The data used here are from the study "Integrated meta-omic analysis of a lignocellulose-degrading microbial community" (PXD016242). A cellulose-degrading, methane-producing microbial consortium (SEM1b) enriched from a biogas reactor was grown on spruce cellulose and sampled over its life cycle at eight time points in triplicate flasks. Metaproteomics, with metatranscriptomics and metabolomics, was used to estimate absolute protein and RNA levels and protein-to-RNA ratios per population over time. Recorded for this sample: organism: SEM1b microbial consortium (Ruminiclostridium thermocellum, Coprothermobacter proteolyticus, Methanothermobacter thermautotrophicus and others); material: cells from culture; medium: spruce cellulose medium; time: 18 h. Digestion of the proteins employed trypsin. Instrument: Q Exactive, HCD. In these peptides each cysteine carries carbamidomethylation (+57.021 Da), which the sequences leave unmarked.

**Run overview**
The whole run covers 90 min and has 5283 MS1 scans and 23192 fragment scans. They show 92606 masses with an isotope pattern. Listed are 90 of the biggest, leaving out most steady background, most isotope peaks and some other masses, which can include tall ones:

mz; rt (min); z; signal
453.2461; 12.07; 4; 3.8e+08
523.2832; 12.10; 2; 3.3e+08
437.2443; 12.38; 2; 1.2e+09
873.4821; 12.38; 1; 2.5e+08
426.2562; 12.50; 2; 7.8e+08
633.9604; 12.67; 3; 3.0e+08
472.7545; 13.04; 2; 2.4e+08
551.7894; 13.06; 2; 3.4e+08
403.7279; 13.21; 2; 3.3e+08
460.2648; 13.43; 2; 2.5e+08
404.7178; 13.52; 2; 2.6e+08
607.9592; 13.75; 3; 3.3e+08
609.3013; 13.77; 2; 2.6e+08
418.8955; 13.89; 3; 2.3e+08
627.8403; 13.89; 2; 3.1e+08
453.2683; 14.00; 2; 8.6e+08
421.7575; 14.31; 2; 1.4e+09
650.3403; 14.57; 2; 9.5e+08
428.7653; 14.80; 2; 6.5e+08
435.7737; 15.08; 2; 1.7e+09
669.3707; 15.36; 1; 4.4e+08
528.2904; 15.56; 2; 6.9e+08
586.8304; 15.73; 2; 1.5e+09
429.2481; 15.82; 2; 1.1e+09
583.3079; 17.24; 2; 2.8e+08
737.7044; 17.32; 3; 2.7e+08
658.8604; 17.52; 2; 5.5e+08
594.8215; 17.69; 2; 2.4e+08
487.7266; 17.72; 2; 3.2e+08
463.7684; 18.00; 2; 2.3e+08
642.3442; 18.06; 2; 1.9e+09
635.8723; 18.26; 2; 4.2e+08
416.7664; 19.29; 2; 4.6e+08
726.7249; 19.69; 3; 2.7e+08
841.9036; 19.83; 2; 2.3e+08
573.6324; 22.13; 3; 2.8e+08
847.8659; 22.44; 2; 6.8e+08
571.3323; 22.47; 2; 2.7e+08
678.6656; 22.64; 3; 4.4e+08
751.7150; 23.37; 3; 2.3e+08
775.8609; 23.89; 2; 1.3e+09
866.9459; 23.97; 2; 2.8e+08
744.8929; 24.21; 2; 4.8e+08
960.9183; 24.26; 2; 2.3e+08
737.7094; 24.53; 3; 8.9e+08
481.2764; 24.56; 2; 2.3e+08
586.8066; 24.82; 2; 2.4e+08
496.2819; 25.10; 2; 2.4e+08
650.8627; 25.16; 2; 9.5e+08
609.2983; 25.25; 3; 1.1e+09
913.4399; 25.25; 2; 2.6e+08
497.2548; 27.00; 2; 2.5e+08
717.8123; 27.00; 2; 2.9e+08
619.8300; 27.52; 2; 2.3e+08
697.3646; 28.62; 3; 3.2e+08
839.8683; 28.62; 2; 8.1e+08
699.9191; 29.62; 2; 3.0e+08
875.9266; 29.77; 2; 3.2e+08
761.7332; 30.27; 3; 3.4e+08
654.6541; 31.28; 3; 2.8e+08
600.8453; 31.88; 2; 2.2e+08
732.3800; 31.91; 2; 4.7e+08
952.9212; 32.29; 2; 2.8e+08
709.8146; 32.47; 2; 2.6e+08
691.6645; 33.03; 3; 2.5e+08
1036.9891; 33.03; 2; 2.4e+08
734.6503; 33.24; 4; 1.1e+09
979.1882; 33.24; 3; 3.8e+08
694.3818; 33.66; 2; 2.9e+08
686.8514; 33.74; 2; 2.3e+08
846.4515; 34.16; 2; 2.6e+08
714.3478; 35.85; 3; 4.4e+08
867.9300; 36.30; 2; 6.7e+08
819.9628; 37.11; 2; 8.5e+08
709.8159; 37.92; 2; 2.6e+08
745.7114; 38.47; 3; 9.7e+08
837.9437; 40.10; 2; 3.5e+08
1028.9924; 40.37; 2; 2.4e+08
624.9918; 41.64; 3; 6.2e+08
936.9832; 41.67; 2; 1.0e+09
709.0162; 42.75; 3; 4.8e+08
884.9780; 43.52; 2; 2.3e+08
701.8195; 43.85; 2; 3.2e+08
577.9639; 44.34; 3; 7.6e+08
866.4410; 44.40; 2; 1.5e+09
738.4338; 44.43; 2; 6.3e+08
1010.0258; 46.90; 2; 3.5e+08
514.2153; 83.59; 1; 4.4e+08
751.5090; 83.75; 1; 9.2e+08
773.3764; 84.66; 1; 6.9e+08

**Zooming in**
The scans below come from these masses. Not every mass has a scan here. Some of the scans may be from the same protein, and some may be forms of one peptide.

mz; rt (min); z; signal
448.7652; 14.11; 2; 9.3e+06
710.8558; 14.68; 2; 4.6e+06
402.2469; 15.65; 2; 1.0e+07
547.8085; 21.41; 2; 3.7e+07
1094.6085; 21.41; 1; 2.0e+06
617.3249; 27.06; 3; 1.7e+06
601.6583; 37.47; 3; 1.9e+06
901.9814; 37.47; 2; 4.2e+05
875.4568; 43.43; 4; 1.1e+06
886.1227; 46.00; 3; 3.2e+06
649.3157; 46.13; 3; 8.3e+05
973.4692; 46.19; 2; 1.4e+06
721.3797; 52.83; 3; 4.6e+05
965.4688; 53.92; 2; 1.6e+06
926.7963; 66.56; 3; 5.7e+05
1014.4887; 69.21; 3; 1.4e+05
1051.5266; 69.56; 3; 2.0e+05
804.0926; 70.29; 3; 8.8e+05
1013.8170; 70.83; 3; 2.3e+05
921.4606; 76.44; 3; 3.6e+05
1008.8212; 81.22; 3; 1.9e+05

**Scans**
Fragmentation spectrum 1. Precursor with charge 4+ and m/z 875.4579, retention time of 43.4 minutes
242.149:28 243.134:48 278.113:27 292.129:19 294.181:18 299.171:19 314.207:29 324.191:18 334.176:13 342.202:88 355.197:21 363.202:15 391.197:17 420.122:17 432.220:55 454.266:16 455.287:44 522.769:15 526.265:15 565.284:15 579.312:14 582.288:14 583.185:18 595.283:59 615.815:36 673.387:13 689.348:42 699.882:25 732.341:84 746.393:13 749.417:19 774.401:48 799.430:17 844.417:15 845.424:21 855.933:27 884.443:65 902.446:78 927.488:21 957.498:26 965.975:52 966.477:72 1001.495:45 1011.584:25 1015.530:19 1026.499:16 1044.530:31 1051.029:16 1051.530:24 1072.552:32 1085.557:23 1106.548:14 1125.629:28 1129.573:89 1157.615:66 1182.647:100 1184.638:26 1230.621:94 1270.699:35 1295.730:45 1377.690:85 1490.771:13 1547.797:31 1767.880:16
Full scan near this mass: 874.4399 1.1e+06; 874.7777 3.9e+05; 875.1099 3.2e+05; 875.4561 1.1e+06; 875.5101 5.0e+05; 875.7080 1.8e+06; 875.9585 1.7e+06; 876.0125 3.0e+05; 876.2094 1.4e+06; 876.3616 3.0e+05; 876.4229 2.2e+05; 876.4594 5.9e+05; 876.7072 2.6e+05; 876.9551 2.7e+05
Ranking: {"TLVSAGADKNSLIQVAYGYGLFTGGLGIHYGAER": "very high, 99%"}
Protein: Phenylacetate-coenzyme A ligase (Cthe_0615, A3DD21, Acetivibrio thermocellus)
Labelled peaks: {"y12": 1230.621, "y11": 1129.573, "y13": 1377.690, "y6": 732.341, "y8": 902.446, "y18²⁺ iso1": 966.477, "b12": 1157.615, "y17²⁺": 884.443, "y5": 595.283, "y4": 432.220, "y18²⁺": 965.975, "y15²⁺": 774.401, "y19²⁺": 1001.495, "y13²⁺": 689.348, "y12²⁺": 615.815, "b13": 1270.699, "y10": 1072.552, "y15": 1547.797, "b11": 1044.530, "b3": 314.207, "internal IQ": 242.149, "y16²⁺": 855.933, "internal GYG": 278.113, "b10": 957.498, "b14²⁺": 699.882, "y20²⁺ iso1": 1051.530, "y7": 845.424, "y9": 1015.530, "b15²⁺": 749.417, "internal AYG": 292.129, "internal QVA": 299.171, "internal VAYG": 391.197, "y20²⁺": 1051.029, "b5-H2O": 454.266, "y17": 1767.880, "b11²⁺": 522.769, "b12²⁺": 579.312, "y21-NH3²⁺": 1106.548, "internal VAY": 334.176, "y14": 1490.771}
Likely interfering peptide: ELVIIGGGPAGLAAAIEAK (2+), giving b2 243.134, b3 342.202, b4 455.287, y7 673.387, y11 1011.584, y13 1125.629, y14 1182.647, y15 1295.730

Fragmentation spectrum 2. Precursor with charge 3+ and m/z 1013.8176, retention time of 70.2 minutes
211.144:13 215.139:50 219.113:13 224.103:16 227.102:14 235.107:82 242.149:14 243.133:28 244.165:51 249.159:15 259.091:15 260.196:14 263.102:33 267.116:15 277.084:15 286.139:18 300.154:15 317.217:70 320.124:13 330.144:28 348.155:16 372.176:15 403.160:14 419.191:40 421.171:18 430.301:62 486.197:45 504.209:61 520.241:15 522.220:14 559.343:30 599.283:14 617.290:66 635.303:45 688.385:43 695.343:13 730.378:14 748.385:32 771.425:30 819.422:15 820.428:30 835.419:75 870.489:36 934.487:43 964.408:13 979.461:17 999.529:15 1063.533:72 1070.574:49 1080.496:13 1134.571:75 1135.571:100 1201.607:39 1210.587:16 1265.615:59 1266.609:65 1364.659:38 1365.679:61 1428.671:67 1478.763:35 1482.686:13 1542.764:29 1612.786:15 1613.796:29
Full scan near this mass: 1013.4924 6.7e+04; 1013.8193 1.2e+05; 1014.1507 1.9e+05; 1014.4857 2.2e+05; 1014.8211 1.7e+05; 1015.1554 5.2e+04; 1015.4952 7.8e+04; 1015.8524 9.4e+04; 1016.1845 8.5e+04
Ranking: {"DFGTTILACTPSYALYMAEVM[Oxidation]EELGIK": "very high, 99%"}
Protein: Phenylacetate-coenzyme A ligase (Cthe_0615, A3DD21, Acetivibrio thermocellus)
Labelled peaks: {"y10 iso1": 1135.571, "a2": 235.107, "y10": 1134.571, "y7": 835.419, "y9": 1063.533, "y3": 317.217, "y12": 1428.671, "b6-H2O": 617.290, "y11 iso1": 1266.609, "y4": 430.301, "b5-H2O": 504.209, "y11": 1265.615, "internal TI": 215.139, "y10-CH4SO": 1070.574, "b6": 635.303, "y6": 688.385, "y8": 934.487, "internal PSYA": 419.191, "y11-CH4SO": 1201.607, "y8-CH4SO": 870.489, "b2": 263.102, "b7": 748.385, "y5": 559.343, "y7-CH4SO": 771.425, "internal PSY-H2O": 330.144, "internal EL": 243.133, "internal TPS": 286.139, "b4": 421.171, "b9": 979.461, "internal PSY": 348.155, "y9-CH4SO": 999.529, "internal EEL": 372.176, "internal EE": 259.091, "internal AEV": 300.154, "internal M[Oxidation]E": 277.084, "b8": 819.422, "y14": 1612.786, "b7-H2O": 730.378, "y2": 260.196, "b5": 522.220, "b4-H2O": 403.160, "b10": 1080.496, "b3": 320.124, "internal PSYALY": 695.343}

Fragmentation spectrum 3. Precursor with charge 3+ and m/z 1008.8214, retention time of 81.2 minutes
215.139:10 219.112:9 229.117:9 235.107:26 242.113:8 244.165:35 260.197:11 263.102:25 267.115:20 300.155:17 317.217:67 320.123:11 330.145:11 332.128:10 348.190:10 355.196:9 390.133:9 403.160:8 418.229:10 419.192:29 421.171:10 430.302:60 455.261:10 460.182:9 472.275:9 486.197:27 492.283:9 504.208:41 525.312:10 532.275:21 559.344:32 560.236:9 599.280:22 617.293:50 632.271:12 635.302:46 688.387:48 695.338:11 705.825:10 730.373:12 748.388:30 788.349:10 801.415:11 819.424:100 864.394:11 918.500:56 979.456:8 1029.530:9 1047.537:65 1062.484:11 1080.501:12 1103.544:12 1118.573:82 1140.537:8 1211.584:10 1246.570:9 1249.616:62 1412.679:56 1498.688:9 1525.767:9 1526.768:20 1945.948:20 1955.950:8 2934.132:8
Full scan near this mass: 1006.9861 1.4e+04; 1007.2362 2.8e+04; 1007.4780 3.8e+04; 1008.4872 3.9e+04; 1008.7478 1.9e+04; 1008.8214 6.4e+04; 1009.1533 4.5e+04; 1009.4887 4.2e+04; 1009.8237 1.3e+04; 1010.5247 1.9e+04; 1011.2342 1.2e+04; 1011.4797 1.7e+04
Ranking: {"DFGTTILACTPSYALYMAEVMEELGIK selected as M+1": "very high, 99%"}
Protein: Phenylacetate-coenzyme A ligase (Cthe_0615, A3DD21, Acetivibrio thermocellus)
Labelled peaks: {"b8": 819.424, "y10": 1118.573, "y3": 317.217, "y9": 1047.537, "y11": 1249.616, "y4": 430.302, "y12": 1412.679, "y8": 918.500, "b6-H2O": 617.293, "y6": 688.387, "b6": 635.302, "b5-H2O": 504.208, "y5": 559.344, "b7": 748.388, "internal PSYA": 419.192, "a2": 235.107, "b2": 263.102, "internal PSYAL": 532.275, "y13 iso1": 1526.768, "internal AEV": 300.155, "b10": 1080.501, "b7-H2O": 730.373, "y2": 260.197, "b8-H2O": 801.415, "internal PSYALY": 695.338, "b10-H2O": 1062.484, "b3": 320.123, "b4": 421.171, "internal YAL": 348.190, "internal MAE": 332.128, "internal TI": 215.139, "internal MEE": 390.133, "internal EV": 229.117, "y13": 1525.767, "b12-H2O": 1246.570, "y9-H2O": 1029.530, "b14": 1498.688, "b9": 979.456, "b4-H2O": 403.160}

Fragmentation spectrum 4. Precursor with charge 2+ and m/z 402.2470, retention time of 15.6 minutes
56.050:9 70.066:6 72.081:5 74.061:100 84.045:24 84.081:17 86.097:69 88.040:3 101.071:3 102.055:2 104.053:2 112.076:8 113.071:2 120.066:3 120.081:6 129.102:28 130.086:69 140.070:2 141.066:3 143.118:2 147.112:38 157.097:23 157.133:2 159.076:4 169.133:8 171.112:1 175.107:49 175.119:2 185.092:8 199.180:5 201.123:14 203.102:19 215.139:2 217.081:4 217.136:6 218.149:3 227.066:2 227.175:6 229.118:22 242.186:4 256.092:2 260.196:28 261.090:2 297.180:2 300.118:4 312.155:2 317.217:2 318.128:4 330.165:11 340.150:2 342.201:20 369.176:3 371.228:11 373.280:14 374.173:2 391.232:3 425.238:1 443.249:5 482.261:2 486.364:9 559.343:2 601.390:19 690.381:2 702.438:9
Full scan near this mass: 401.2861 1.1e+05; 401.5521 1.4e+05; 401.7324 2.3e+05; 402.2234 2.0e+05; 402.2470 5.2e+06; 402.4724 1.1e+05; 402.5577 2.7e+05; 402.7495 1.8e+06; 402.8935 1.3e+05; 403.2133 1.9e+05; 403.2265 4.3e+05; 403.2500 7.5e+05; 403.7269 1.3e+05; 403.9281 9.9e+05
Ranking: {"ESTILLK": "moderate, 70%"}
Protein: CoA-substrate-specific enzyme activase, putative (SAMN05660923_01374, A0A1H2X8C3, Tepidimicrobium xylanilyticum), if the peptide is right
Labelled peaks: {"immonium T": 74.061, "immonium L/I": 86.097, "y1-NH3": 130.086, "y1": 147.112, "y2": 260.196, "y1-H2O": 129.102, "immonium E-H2O": 84.045, "immonium K-NH3": 84.081, "y3": 373.280, "y4": 486.364, "y2-H2O": 242.186, "b3": 318.128, "b2": 217.081, "b3-H2O": 300.118, "a1": 102.055}

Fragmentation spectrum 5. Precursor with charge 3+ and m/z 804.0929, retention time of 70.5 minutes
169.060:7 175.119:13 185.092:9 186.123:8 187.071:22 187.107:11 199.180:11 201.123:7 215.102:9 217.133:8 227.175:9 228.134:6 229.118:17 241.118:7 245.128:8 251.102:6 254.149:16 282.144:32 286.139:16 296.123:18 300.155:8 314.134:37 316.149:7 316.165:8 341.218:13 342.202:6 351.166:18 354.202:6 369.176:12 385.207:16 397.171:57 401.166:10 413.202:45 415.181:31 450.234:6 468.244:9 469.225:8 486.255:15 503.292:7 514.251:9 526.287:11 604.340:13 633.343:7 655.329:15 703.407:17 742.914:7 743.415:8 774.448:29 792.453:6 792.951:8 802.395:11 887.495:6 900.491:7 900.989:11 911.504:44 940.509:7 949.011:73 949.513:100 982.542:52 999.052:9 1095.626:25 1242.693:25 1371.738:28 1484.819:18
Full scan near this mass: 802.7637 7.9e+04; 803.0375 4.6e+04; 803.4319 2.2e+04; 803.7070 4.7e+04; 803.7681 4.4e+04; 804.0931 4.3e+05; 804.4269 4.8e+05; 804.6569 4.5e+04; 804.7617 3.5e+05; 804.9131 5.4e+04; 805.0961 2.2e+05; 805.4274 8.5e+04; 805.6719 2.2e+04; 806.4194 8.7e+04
Ranking: {"EGLDVPSEVIEFIAHAVTTNIR": "moderate, 75%"}
Labelled peaks: {"y17²⁺ iso1": 949.513, "y17²⁺": 949.011, "b4-H2O": 397.171, "y9": 982.542, "internal VPSE": 413.202, "y8": 911.504, "internal PSE": 314.134, "b3-H2O": 282.144, "b4": 415.181, "y7": 774.448, "y12": 1371.738, "y10": 1095.626, "y11": 1242.693, "b2": 187.071, "internal PSE-H2O": 296.123, "y13": 1484.819, "internal LD": 229.118, "y6": 703.407, "internal GLDV": 385.207, "internal GLD": 286.139, "a5": 486.255, "internal PSEVIE": 655.329, "y5": 604.340, "y1": 175.119, "y16²⁺ iso1": 900.989, "internal DV-CO": 187.107, "internal PSEVI": 526.287, "internal PS": 185.092, "internal DV": 215.102, "b5": 514.251, "y13²⁺ iso1": 743.415, "b3": 300.155, "y14²⁺ iso1": 792.951, "y4": 503.292, "y13²⁺": 742.914, "b2-H2O": 169.060, "internal VT": 201.123, "y16²⁺": 900.491, "internal SEV": 316.149, "internal NI": 228.134, "y14²⁺": 792.453, "internal EVI": 342.202}

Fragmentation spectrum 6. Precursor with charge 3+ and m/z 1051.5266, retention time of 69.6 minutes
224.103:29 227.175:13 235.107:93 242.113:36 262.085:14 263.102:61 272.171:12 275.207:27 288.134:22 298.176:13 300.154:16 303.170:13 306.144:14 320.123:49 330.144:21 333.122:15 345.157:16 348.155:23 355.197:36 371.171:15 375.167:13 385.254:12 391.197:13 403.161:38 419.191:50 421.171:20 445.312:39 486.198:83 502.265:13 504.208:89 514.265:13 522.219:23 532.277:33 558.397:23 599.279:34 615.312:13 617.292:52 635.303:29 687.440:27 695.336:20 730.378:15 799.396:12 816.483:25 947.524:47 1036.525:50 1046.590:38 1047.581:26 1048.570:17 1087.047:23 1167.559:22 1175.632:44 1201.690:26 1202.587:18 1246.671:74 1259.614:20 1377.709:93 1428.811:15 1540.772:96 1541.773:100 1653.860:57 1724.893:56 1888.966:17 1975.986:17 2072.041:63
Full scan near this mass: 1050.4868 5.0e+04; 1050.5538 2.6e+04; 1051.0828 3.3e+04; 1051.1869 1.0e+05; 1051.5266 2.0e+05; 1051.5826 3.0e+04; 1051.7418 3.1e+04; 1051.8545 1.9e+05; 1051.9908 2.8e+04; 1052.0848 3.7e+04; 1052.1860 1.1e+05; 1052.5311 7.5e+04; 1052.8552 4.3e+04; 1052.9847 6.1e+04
Ranking: {"DFGTTILACTPSYALYMAEVMEELGIKK selected as M+1": "high, 90%"}
Protein: Phenylacetate-coenzyme A ligase (Cthe_0615, A3DD21, Acetivibrio thermocellus)
Labelled peaks: {"y13 iso1": 1541.773, "y13": 1540.772, "y12": 1377.709, "a2": 235.107, "b5-H2O": 504.208, "y11": 1246.671, "y18": 2072.041, "b2": 263.102, "y14": 1653.860, "y15": 1724.893, "b6-H2O": 617.292, "internal PSYA": 419.191, "y18²⁺": 1036.525, "b3": 320.123, "y8": 947.524, "y10": 1175.632, "y4": 445.312, "b4-H2O": 403.161, "y9": 1046.590, "internal PSYAL": 532.277, "b6": 635.303, "y2": 275.207, "y6": 687.440, "y7": 816.483, "y5": 558.397, "y19²⁺": 1087.047, "internal PSY": 348.155, "b5": 522.219, "internal FGT-H2O": 288.134, "internal PSY-H2O": 330.144, "b4": 421.171, "internal PSYALY": 695.336, "y21²⁺": 1202.587, "internal LAC": 345.157, "internal AEV": 300.154, "internal ACT": 333.122, "b7-H2O": 730.378, "internal CT": 262.085, "internal FGT": 306.144, "internal IL": 227.175}

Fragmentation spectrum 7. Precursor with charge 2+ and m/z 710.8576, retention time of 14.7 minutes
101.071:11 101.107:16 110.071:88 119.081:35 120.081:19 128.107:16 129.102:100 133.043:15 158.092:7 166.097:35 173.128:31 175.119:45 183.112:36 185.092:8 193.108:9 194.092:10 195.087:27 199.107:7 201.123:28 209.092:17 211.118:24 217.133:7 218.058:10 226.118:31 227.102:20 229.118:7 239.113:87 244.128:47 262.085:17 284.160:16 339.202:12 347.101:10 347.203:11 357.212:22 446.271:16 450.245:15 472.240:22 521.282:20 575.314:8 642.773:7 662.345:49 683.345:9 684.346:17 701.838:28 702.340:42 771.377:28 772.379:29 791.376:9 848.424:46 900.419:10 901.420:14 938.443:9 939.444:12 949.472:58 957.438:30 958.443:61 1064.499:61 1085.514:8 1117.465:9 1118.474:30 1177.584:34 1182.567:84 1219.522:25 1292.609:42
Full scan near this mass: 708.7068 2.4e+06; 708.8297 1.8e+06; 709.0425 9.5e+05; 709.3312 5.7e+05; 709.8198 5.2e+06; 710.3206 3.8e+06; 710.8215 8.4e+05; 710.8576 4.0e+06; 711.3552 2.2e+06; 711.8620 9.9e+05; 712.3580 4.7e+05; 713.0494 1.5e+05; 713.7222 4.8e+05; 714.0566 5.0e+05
Ranking: {"KDIDTWSEVTAR": "very high, 99%"}
Protein: Phenylacetate-coenzyme A ligase (Cthe_0615, A3DD21, Acetivibrio thermocellus)
Labelled peaks: {"y9": 1064.499, "y8": 949.472, "y6": 662.345, "b2": 244.128, "y7": 848.424, "y1": 175.119, "precursor-NH3²⁺": 702.340, "y11": 1292.609, "y10": 1177.584, "b2-H2O": 226.118, "b3": 357.212, "b4": 472.240, "b2-NH3": 227.102, "a1": 101.107, "y4": 446.271, "b3-H2O": 339.202, "y3": 347.203, "y5": 575.314, "y1-NH3": 158.092}
Likely interfering peptide: VTTCGESYAGAFR (2+), giving b2 201.123, y4 450.245, y5 521.282, y6 684.346, y7 771.377, y8 900.419, y9 957.438, y10 1117.465

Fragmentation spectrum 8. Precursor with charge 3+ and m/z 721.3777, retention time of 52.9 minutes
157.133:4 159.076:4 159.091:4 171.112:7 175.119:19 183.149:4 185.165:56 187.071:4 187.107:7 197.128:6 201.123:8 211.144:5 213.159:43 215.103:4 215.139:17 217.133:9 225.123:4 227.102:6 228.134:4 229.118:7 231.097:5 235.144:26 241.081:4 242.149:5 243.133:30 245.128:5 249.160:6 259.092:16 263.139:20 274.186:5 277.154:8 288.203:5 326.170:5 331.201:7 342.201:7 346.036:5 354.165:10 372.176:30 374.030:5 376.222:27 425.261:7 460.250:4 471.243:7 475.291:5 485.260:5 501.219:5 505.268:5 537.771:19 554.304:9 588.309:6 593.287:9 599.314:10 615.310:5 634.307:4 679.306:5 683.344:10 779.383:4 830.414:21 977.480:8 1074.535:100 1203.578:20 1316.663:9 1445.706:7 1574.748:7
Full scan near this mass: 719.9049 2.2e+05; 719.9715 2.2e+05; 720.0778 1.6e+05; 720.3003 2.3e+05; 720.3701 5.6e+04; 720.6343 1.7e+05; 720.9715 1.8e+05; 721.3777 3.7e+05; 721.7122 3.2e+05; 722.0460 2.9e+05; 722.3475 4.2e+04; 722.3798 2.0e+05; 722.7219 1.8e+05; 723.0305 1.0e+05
Ranking: {"VLYVIEELEPFFEEHIR": "very high, 99%"}
Protein: Indolepyruvate oxidoreductase subunit IorA (Cthe_0613, A3DD19, Acetivibrio thermocellus)
Labelled peaks: {"y8": 1074.535, "a2": 185.165, "b2": 213.159, "internal IE": 243.133, "internal IEE": 372.176, "b3": 376.222, "internal YV-CO": 235.144, "y6": 830.414, "internal YV": 263.139, "y9": 1203.578, "y8²⁺": 537.771, "y1": 175.119, "internal IE-CO": 215.139, "internal EE": 259.092, "y5": 683.344, "internal IEE-H2O": 354.165, "y10": 1316.663, "y4": 554.304, "y9-H2O²⁺": 593.287, "internal PF-CO": 217.133, "internal LY": 277.154, "y7": 977.480, "y3": 425.261, "internal VIE": 342.201, "y12": 1574.748, "y11": 1445.706, "internal VIEE": 471.243, "internal LY-CO": 249.160, "internal EP": 227.102, "y2": 288.203, "internal PF": 245.128, "b4": 475.291, "internal EELE": 501.219, "internal YVIE": 505.268, "internal EE-CO": 231.097, "internal IEEL": 485.260, "internal EE-H2O": 241.081, "internal IE-H2O": 225.123}

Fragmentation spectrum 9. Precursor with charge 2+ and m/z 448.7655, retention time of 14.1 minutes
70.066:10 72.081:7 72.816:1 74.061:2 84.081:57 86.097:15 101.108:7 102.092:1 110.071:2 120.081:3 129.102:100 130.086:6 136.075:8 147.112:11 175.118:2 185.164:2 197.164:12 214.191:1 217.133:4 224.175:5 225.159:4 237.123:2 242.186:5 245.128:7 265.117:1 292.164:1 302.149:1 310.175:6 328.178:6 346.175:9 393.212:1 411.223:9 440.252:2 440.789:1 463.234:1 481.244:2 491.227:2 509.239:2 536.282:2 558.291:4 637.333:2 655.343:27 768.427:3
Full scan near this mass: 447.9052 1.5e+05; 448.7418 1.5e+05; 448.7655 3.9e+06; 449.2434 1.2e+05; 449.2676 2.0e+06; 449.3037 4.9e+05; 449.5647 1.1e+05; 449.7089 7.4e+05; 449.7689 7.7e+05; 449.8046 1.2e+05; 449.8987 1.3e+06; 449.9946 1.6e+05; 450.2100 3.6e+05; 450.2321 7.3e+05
Ranking: {"KLPFTYK": "very high, 99%"}
Protein: Phenylacetate-coenzyme A ligase (Cthe_0615, A3DD21, Acetivibrio thermocellus)
Labelled peaks: {"y1-H2O": 129.102, "immonium K-NH3": 84.081, "y5": 655.343, "immonium L/I": 86.097, "y1": 147.112, "immonium P": 70.066, "internal PFT": 346.175, "y3": 411.223, "immonium Y": 136.075, "a1": 101.108, "y5²⁺": 328.178, "y2": 310.175, "y1-NH3": 130.086, "b2": 242.186, "b2-H2O": 224.175, "y4": 558.291, "b2-NH3": 225.159, "y6": 768.427, "immonium F": 120.081, "y5-H2O": 637.333, "internal PFTY": 509.239, "precursor-NH3²⁺": 440.252, "immonium T": 74.061, "y2-H2O": 292.164, "a2": 214.191, "y3-H2O": 393.212}

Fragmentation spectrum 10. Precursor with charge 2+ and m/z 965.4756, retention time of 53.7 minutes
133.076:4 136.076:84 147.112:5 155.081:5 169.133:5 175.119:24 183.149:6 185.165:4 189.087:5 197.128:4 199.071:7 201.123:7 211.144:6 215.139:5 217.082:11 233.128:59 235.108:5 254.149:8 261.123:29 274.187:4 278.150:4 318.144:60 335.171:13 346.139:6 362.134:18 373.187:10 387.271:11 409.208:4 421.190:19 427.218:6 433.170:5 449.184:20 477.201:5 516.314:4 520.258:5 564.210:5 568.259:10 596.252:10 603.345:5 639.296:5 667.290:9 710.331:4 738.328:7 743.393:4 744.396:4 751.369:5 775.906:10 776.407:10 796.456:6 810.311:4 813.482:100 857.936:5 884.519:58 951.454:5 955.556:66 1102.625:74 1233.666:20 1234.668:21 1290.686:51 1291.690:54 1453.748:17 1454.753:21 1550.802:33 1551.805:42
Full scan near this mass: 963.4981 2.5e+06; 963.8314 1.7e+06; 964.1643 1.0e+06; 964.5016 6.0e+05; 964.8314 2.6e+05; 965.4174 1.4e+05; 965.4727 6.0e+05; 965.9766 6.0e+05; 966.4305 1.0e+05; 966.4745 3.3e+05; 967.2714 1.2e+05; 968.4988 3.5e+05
Ranking: {"DTYPYGMFAAPLSEIVR": "very high, 99%"}
Protein: Phenylacetate-coenzyme A ligase (Cthe_0615, A3DD21, Acetivibrio thermocellus)
Labelled peaks: {"y7": 813.482, "immonium Y": 136.076, "y10": 1102.625, "y9": 955.556, "internal PYG": 318.144, "internal YP-CO": 233.128, "y8": 884.519, "y12 iso1": 1291.690, "y12": 1290.686, "y14 iso1": 1551.805, "y14": 1550.802, "internal YP": 261.123, "y1": 175.119, "y11 iso1": 1234.668, "y13 iso1": 1454.753, "internal PYGM": 449.184, "y11": 1233.666, "internal MFAA": 421.190, "b3-H2O": 362.134, "y13": 1453.748, "b2": 217.082, "y3": 387.271, "y14²⁺ iso1": 776.407, "internal PYGMF": 596.252, "y14²⁺": 775.906, "internal PYGMFA": 667.290, "b2-H2O": 199.071, "internal LS": 201.123, "internal PLSE": 427.218, "internal PL-CO": 183.149, "internal PL": 211.144, "y7-NH3": 796.456, "a2": 189.087, "y5": 603.345, "b4": 477.201, "y2": 274.187, "b7-H2O": 810.311, "y4": 516.314}

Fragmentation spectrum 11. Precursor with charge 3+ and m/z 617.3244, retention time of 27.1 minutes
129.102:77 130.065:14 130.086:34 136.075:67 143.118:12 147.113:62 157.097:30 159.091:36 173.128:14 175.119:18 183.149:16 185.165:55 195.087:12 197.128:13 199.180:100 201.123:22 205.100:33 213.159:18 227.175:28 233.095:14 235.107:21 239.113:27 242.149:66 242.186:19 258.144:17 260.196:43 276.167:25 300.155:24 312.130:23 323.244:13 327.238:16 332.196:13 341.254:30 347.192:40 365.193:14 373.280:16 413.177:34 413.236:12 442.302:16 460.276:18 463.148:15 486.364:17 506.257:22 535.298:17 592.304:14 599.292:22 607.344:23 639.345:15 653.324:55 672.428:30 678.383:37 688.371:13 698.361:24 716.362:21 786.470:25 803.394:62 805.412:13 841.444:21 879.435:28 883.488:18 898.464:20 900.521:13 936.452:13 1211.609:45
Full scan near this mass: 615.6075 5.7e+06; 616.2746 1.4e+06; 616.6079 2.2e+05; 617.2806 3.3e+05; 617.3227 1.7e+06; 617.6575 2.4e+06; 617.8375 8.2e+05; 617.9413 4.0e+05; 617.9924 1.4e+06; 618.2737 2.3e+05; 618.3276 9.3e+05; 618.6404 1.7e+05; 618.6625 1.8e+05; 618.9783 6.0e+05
Ranking: {"IISSHTPSWYAFIAEK": "high, 90%"}
Protein: NADH:ubiquinone reductase (non-electrogenic) (Cthe_0560, A3DCW7, Acetivibrio thermocellus)
Labelled peaks: {"a2": 199.180, "y1-H2O": 129.102, "immonium Y": 136.075, "y14-H2O²⁺": 803.394, "y1": 147.113, "y10": 1211.609, "y3": 347.192, "y6": 678.383, "immonium W": 159.091, "y1-NH3": 130.086, "internal SSHT": 413.177, "b2": 227.175, "y5": 607.344, "internal SSH": 312.130, "y12-H2O²⁺": 716.362, "y7": 841.444, "y4": 460.276, "y2-H2O": 258.144, "b6": 639.345, "b8-H2O": 805.412, "internal AFI": 332.196}

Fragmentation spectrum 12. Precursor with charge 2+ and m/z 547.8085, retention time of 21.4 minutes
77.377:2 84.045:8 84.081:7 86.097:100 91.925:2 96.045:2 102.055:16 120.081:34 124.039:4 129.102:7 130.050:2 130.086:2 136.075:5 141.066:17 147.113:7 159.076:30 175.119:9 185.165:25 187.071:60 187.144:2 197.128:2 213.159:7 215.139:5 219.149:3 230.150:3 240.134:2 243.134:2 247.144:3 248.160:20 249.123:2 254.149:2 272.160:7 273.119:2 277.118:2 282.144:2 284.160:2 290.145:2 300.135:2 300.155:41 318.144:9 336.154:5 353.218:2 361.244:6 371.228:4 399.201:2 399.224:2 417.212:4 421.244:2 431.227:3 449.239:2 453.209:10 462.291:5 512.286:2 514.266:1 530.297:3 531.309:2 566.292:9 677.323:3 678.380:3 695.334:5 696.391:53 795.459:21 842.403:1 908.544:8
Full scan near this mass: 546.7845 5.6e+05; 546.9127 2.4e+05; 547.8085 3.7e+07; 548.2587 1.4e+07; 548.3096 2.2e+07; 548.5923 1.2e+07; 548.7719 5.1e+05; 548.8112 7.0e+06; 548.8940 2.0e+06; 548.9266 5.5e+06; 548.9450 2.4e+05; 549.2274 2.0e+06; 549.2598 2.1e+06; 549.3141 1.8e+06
Ranking: {"GELVFSTITK": "very high, 99%"}
Protein: Phenylacetate-coenzyme A ligase (Cthe_0615, A3DD21, Acetivibrio thermocellus)
Labelled peaks: {"immonium L/I": 86.097, "b2": 187.071, "y6": 696.391, "b3": 300.155, "immonium F": 120.081, "a2": 159.076, "internal LV-CO": 185.165, "y7": 795.459, "y2": 248.160, "immonium E": 102.055, "internal FST-H2O": 318.144, "immonium E-H2O": 84.045, "y8": 908.544, "internal LV": 213.159, "a3": 272.160, "y1-H2O": 129.102, "y1": 147.113, "immonium K-NH3": 84.081, "y3": 361.244, "internal FST": 336.154, "y4": 462.291, "internal TI": 215.139, "a4": 371.228, "y2-H2O": 230.150, "internal VF-CO": 219.149, "internal VF": 247.144, "y6-H2O": 678.380, "internal TI-H2O": 197.128, "internal FSTI": 449.239, "b4": 399.224, "b3-H2O": 282.144, "y1-NH3": 130.086, "internal TI-CO": 187.144, "y5-H2O": 531.309, "internal EL": 243.134}
Likely interfering peptide: EKGLEDEFELYDR (3+), giving y1 175.119, y2 290.145, y3 453.209, y4 566.292, y5 695.334, y6 842.403

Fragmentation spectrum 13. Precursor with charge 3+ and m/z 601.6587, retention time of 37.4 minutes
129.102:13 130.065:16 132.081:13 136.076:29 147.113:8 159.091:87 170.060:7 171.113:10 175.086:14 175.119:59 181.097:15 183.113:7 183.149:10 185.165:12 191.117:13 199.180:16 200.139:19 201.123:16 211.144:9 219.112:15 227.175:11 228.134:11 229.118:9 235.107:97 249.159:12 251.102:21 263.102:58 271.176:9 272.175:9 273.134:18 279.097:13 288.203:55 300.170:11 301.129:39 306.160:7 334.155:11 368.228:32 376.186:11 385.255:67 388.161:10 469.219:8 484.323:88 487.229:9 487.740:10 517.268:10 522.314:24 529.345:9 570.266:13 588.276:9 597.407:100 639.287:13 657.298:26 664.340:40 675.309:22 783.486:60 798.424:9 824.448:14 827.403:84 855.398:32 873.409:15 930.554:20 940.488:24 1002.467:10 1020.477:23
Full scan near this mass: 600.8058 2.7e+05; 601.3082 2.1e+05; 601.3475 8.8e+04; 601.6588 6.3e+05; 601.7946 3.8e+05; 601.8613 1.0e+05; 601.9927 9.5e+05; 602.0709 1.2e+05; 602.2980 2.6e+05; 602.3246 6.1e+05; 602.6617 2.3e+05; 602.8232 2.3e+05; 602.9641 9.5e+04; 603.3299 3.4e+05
Ranking: {"HYSVTSPTFWLVPLR": "very high, 99%"}
Protein: NADH:ubiquinone reductase (non-electrogenic) (Cthe_0560, A3DCW7, Acetivibrio thermocellus)
Labelled peaks: {"y5": 597.407, "y4": 484.323, "immonium W": 159.091, "y3": 385.255, "y6": 783.486, "y1": 175.119, "y2": 288.203, "b2": 301.129, "b8-H2O": 855.398, "y3-NH3": 368.228, "immonium Y": 136.076, "b6-H2O": 657.298, "b9": 1020.477, "b6": 675.309, "internal YS": 251.102, "y7": 930.554, "a2": 273.134, "internal VT": 201.123, "b8": 873.409, "y14-H2O²⁺": 824.448, "b5-H2O": 570.266, "internal FW": 334.155, "internal WL": 300.170, "internal PL-CO": 183.149, "b9-H2O": 1002.467, "b3": 388.161, "y2-NH3": 271.176, "b5": 588.276, "b4": 487.229, "internal PL": 211.144, "internal WL-CO": 272.175, "b4-H2O": 469.219, "internal FW-CO": 306.160, "internal VT-H2O": 183.113}

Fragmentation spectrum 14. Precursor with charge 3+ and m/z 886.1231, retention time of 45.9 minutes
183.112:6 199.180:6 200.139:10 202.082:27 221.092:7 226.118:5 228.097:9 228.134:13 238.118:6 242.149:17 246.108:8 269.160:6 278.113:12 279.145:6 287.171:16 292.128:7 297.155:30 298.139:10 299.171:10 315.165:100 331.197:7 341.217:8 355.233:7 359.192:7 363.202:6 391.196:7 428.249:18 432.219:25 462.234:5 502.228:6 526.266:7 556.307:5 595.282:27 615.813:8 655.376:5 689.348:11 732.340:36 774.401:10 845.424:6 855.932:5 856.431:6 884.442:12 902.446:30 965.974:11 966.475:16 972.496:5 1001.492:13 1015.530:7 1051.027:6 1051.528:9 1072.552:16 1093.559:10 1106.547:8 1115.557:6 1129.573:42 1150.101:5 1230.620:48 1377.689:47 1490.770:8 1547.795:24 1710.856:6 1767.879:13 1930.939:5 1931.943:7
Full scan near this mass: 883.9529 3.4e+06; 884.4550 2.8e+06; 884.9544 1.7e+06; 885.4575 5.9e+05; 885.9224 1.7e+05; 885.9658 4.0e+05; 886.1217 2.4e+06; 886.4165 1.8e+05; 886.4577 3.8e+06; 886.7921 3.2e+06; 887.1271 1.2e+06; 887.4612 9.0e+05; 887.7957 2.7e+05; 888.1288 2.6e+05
Compared with scan 1, this peptide measures about 842.46 Da lighter. Shared peaks include scan 1's y15, y15²⁺, y16²⁺, y17, y17²⁺, y18²⁺, y19²⁺ and y20²⁺. Shifted by that mass: that scan's b11 to 202.082 (b2 here), b12 to 315.165 (b3 here), b13 to 428.249 (b4 here).
Ranking: {"NSLIQVAYGYGLFTGGLGIHYGAER": "very high, 99%"}
Protein: Phenylacetate-coenzyme A ligase (Cthe_0615, A3DD21, Acetivibrio thermocellus)
Labelled peaks: {"b3": 315.165, "y12": 1230.620, "y13": 1377.689, "y11": 1129.573, "y6": 732.340, "b3-H2O": 297.155, "y8": 902.446, "y5": 595.282, "b2": 202.082, "y4": 432.219, "y15": 1547.795, "b4": 428.249, "internal IQ": 242.149, "y18²⁺ iso1": 966.475, "a3": 287.171, "y10": 1072.552, "y17": 1767.879, "y19²⁺": 1001.492, "internal QV": 228.134, "internal GYG": 278.113, "y17²⁺": 884.442, "y18²⁺": 965.974, "y13²⁺": 689.348, "internal QVA": 299.171, "b3-NH3": 298.139, "internal QV-CO": 200.139, "y15²⁺": 774.401, "y20²⁺ iso1": 1051.528, "y14": 1490.770, "y12²⁺": 615.813, "internal IQV": 341.217, "y21-NH3²⁺": 1106.547, "y9": 1015.530, "internal YG": 221.092, "internal LIQ": 355.233, "y18 iso1": 1931.943, "internal VAYG": 391.196, "internal AYG": 292.128, "y7": 845.424, "y16²⁺ iso1": 856.431, "y16": 1710.856, "y20²⁺": 1051.027, "b5": 556.307, "y16²⁺": 855.932, "y18": 1930.939, "b6": 655.376, "internal QVAY": 462.234}

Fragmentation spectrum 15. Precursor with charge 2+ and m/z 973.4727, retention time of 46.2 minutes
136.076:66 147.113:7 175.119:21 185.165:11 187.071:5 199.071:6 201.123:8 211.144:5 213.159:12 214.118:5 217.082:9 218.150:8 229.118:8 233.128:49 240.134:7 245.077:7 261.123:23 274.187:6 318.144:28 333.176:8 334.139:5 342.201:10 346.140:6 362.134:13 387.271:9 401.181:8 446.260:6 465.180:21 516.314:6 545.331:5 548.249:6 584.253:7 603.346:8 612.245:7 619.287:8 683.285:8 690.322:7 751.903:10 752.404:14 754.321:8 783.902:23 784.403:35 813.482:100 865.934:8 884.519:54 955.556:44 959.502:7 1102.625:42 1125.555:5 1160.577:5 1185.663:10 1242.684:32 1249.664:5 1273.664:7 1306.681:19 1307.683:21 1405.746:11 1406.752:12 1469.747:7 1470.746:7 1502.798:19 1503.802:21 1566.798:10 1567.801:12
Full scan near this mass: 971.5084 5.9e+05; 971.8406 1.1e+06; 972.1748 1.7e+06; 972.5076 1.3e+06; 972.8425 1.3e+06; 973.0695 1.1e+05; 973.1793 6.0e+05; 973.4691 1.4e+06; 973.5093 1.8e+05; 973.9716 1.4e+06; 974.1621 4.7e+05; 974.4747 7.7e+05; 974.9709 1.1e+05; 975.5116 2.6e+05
Relative to scan 10, the neutral mass is about 15.99 Da heavier. Shared peaks include scan 10's y2, y3, y4, y5, y7, y8, y9 and y10. Moved by the same mass, divided by the ion's charge: that scan's y11 to 1249.664, y12 to 1306.681, y13 to 1469.747, y14 to 1566.798, y14²⁺ to 783.902.
Ranking: {"DTYPYGM[Oxidation]FAAPLSEIVR": "very high, 99%"}
Protein: Phenylacetate-coenzyme A ligase (Cthe_0615, A3DD21, Acetivibrio thermocellus)
Labelled peaks: {"y7": 813.482, "immonium Y": 136.076, "y8": 884.519, "internal YP-CO": 233.128, "y9": 955.556, "y10": 1102.625, "y14²⁺ iso1": 784.403, "y12-CH4SO": 1242.684, "internal PYG": 318.144, "y14²⁺": 783.902, "internal YP": 261.123, "y12 iso1": 1307.683, "y14-CH4SO iso1": 1503.802, "y1": 175.119, "internal PYGM[Oxidation]": 465.180, "y12": 1306.681, "y14-CH4SO": 1502.798, "y14-CH4SO²⁺ iso1": 752.404, "b3-H2O": 362.134, "y13-CH4SO iso1": 1406.752, "internal IV": 213.159, "y14 iso1": 1567.801, "internal IV-CO": 185.165, "y13-CH4SO": 1405.746, "y11-CH4SO": 1185.663, "internal EIV": 342.201, "y14": 1566.798, "y14-CH4SO²⁺": 751.903, "b2": 217.082, "y3": 387.271, "y5": 603.346, "internal PYGM[Oxidation]FA": 683.285, "internal LS": 201.123, "y13 iso1": 1470.746, "internal PYGM[Oxidation]F": 612.245, "y13": 1469.747, "internal AAP": 240.134, "b2-H2O": 199.071, "y2": 274.187, "y4": 516.314, "y11": 1249.664, "internal PL": 211.144}

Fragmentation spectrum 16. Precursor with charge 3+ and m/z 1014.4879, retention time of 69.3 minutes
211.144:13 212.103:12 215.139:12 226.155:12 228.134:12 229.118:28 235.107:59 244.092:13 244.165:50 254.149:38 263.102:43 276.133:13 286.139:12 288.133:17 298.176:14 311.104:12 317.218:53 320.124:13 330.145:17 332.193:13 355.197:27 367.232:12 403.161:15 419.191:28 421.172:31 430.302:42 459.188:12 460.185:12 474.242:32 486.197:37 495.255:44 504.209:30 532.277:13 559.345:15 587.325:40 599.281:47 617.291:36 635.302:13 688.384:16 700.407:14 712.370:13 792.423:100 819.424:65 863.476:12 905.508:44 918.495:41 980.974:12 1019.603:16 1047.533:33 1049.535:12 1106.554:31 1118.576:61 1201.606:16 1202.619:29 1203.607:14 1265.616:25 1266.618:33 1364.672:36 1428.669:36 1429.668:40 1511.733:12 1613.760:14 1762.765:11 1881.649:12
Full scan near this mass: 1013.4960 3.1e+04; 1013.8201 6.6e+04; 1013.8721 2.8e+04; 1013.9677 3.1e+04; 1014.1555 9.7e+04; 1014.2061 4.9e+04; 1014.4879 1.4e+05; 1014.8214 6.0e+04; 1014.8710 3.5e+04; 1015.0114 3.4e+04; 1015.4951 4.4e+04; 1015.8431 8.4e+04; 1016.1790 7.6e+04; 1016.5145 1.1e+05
Ranking: {"DFGTTILACTPSYALYM[Oxidation]AEVMEELGIK selected as M+2": "very high, 99%"}
Protein: Phenylacetate-coenzyme A ligase (Cthe_0615, A3DD21, Acetivibrio thermocellus)
Labelled peaks: {"b8": 819.424, "y10": 1118.576, "a2": 235.107, "y3": 317.218, "b2": 263.102, "y4": 430.302, "y8": 918.495, "y12 iso1": 1429.668, "b6-H2O": 617.291, "y12": 1428.669, "y12-CH4SO": 1364.672, "y9": 1047.533, "y11 iso1": 1266.618, "b4": 421.172, "b5-H2O": 504.209, "y11-CH4SO iso1": 1202.619, "internal PSYA": 419.191, "y11": 1265.616, "y6": 688.384, "y11-CH4SO": 1201.606, "b4-H2O": 403.161, "y5": 559.345, "b6": 635.302, "internal PSYAL": 532.277, "b3": 320.124, "internal TPS": 286.139}

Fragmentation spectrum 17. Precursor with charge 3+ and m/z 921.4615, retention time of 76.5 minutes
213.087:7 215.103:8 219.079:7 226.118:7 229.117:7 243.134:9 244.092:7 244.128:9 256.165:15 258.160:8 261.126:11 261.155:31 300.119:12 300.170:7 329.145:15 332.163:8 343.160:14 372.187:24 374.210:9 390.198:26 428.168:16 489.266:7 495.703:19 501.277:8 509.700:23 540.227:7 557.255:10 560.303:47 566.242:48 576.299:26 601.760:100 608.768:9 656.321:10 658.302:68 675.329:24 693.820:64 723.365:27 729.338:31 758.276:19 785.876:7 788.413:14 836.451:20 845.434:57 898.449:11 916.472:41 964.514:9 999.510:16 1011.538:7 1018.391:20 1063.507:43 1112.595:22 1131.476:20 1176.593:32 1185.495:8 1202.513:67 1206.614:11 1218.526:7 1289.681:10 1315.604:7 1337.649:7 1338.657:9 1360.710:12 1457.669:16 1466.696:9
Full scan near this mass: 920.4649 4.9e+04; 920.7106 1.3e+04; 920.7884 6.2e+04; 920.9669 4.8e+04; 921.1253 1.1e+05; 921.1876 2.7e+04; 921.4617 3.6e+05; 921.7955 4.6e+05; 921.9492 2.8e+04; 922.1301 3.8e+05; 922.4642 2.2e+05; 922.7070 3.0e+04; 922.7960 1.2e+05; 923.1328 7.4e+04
Ranking: {"VDNLDVLEIWVEMNQQLFSDQVK": "high, 90%"}
Protein: Phenylacetate-coenzyme A ligase (Cthe_0615, A3DD21, Acetivibrio thermocellus)
Labelled peaks: {"y6": 723.365, "y5": 576.299, "y7": 836.451, "b3": 329.145, "b8": 898.449, "y10": 1206.614, "b6": 656.321, "b5": 557.255, "y12": 1466.696, "y8": 964.514, "y11 iso1": 1338.657, "b2": 215.103, "y11": 1337.649, "y4": 489.266, "b9": 1011.538, "b5-NH3": 540.227}

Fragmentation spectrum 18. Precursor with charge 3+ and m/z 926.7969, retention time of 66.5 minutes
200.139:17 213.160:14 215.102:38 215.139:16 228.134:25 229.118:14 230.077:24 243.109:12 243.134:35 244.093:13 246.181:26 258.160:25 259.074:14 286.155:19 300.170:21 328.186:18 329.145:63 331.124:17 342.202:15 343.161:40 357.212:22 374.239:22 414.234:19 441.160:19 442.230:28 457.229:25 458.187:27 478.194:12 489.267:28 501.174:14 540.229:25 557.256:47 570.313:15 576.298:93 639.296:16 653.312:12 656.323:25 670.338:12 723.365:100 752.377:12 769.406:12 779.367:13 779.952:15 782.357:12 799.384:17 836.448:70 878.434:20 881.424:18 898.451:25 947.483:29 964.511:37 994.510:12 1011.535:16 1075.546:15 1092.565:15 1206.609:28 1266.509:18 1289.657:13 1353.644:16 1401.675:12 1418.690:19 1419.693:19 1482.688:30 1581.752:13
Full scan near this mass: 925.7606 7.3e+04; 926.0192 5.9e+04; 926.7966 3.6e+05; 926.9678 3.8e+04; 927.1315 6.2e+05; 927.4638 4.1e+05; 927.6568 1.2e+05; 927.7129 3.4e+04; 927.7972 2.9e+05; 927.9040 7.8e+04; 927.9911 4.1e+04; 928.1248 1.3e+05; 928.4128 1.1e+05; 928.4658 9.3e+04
Compared with scan 17, this peptide measures about 16.01 Da heavier. Shared peaks include scan 17's b8, b9, y4, y5, y6, y7, y8 and y10. Moved by the same mass: scan 17's y11 to 1353.644, y12 to 1482.688.
Ranking: {"VDNLDVLEIWVEM[Oxidation]NQQLFSDQVK": "very high, 99%"}
Protein: Phenylacetate-coenzyme A ligase (Cthe_0615, A3DD21, Acetivibrio thermocellus)
Labelled peaks: {"y6": 723.365, "y5": 576.298, "y7": 836.448, "b3": 329.145, "b5": 557.256, "internal DNL": 343.161, "b2": 215.102, "y8": 964.511, "internal LE": 243.134, "y12": 1482.688, "y8-NH3": 947.483, "b4": 442.230, "y4": 489.267, "y10": 1206.609, "internal DNLD": 458.187, "y2": 246.181, "internal WV-CO": 258.160, "b6": 656.323, "internal NL": 228.134, "b8": 898.451, "internal DVLE": 457.229, "b5-NH3": 540.229, "internal DN": 230.077, "y3-NH3": 357.212, "y3": 374.239, "internal IW": 300.170, "y12-CH4SO iso1": 1419.693, "internal WV": 286.155, "a4": 414.234, "y12-CH4SO": 1418.690, "b8-NH3": 881.424, "internal LDV": 328.186, "internal SDQ": 331.124, "internal NL-CO": 200.139, "internal LE-CO": 215.139, "b9": 1011.535, "y11": 1353.644, "b6-NH3": 639.296, "y9": 1092.565, "y9-NH3": 1075.546, "internal VLE": 342.202, "internal LD": 229.118, "internal VL": 213.160, "y13": 1581.752, "internal DQ": 244.093, "b9-NH3": 994.510, "b7": 769.406, "internal NQ": 243.109, "internal FSDQ": 478.194, "b7-NH3": 752.377}

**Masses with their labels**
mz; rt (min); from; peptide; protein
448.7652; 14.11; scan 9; KLPFTYK; Phenylacetate-coenzyme A ligase (A3DD21)
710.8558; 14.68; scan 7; KDIDTWSEVTAR; Phenylacetate-coenzyme A ligase (A3DD21)
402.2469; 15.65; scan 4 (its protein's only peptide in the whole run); ESTILLK (uncertain); CoA-substrate-specific enzyme activase, putative (A0A1H2X8C3), if the peptide is right (rests on one peptide)
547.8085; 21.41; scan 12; GELVFSTITK; Phenylacetate-coenzyme A ligase (A3DD21)
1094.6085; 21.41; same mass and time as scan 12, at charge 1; GELVFSTITK; Phenylacetate-coenzyme A ligase (A3DD21)
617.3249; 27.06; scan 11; IISSHTPSWYAFIAEK; NADH:ubiquinone reductase (non-electrogenic) (A3DCW7)
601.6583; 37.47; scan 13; HYSVTSPTFWLVPLR; NADH:ubiquinone reductase (non-electrogenic) (A3DCW7)
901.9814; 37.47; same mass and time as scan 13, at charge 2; HYSVTSPTFWLVPLR; NADH:ubiquinone reductase (non-electrogenic) (A3DCW7)
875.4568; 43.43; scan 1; TLVSAGADKNSLIQVAYGYGLFTGGLGIHYGAER; Phenylacetate-coenzyme A ligase (A3DD21)
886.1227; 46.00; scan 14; NSLIQVAYGYGLFTGGLGIHYGAER; Phenylacetate-coenzyme A ligase (A3DD21)
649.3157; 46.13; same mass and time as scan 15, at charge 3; DTYPYGM[Oxidation]FAAPLSEIVR; Phenylacetate-coenzyme A ligase (A3DD21)
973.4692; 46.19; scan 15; DTYPYGM[Oxidation]FAAPLSEIVR; Phenylacetate-coenzyme A ligase (A3DD21)
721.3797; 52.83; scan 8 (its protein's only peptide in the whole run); VLYVIEELEPFFEEHIR; Indolepyruvate oxidoreductase subunit IorA (A3DD19) (rests on one peptide)
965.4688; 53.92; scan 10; DTYPYGMFAAPLSEIVR; Phenylacetate-coenzyme A ligase (A3DD21)
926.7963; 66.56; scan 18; VDNLDVLEIWVEM[Oxidation]NQQLFSDQVK; Phenylacetate-coenzyme A ligase (A3DD21)
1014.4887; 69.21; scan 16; DFGTTILACTPSYALYM[Oxidation]AEVMEELGIK selected as M+2; Phenylacetate-coenzyme A ligase (A3DD21)
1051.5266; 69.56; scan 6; DFGTTILACTPSYALYMAEVMEELGIKK selected as M+1; Phenylacetate-coenzyme A ligase (A3DD21)
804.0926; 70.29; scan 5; EGLDVPSEVIEFIAHAVTTNIR (uncertain); -
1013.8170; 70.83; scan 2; DFGTTILACTPSYALYMAEVM[Oxidation]EELGIK; Phenylacetate-coenzyme A ligase (A3DD21)
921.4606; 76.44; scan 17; VDNLDVLEIWVEMNQQLFSDQVK; Phenylacetate-coenzyme A ligase (A3DD21)
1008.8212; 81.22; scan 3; DFGTTILACTPSYALYMAEVMEELGIK selected as M+1; Phenylacetate-coenzyme A ligase (A3DD21)

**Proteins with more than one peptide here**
- Scans 1, 2, 3, 6, 7, 9, 10, 12, 14, 15, 16, 17 and 18: 9 peptides of Phenylacetate-coenzyme A ligase (Cthe_0615, A3DD21, Acetivibrio thermocellus). These scans cover residues 60-66, 71-87, 106-151, 173-200, 281-290 and 364-386 of its 433 residues.
- Scans 11 and 13: 2 peptides of NADH:ubiquinone reductase (non-electrogenic) (Cthe_0560, A3DCW7, Acetivibrio thermocellus). These scans cover residues 413-427 and 475-490 of its 591 residues.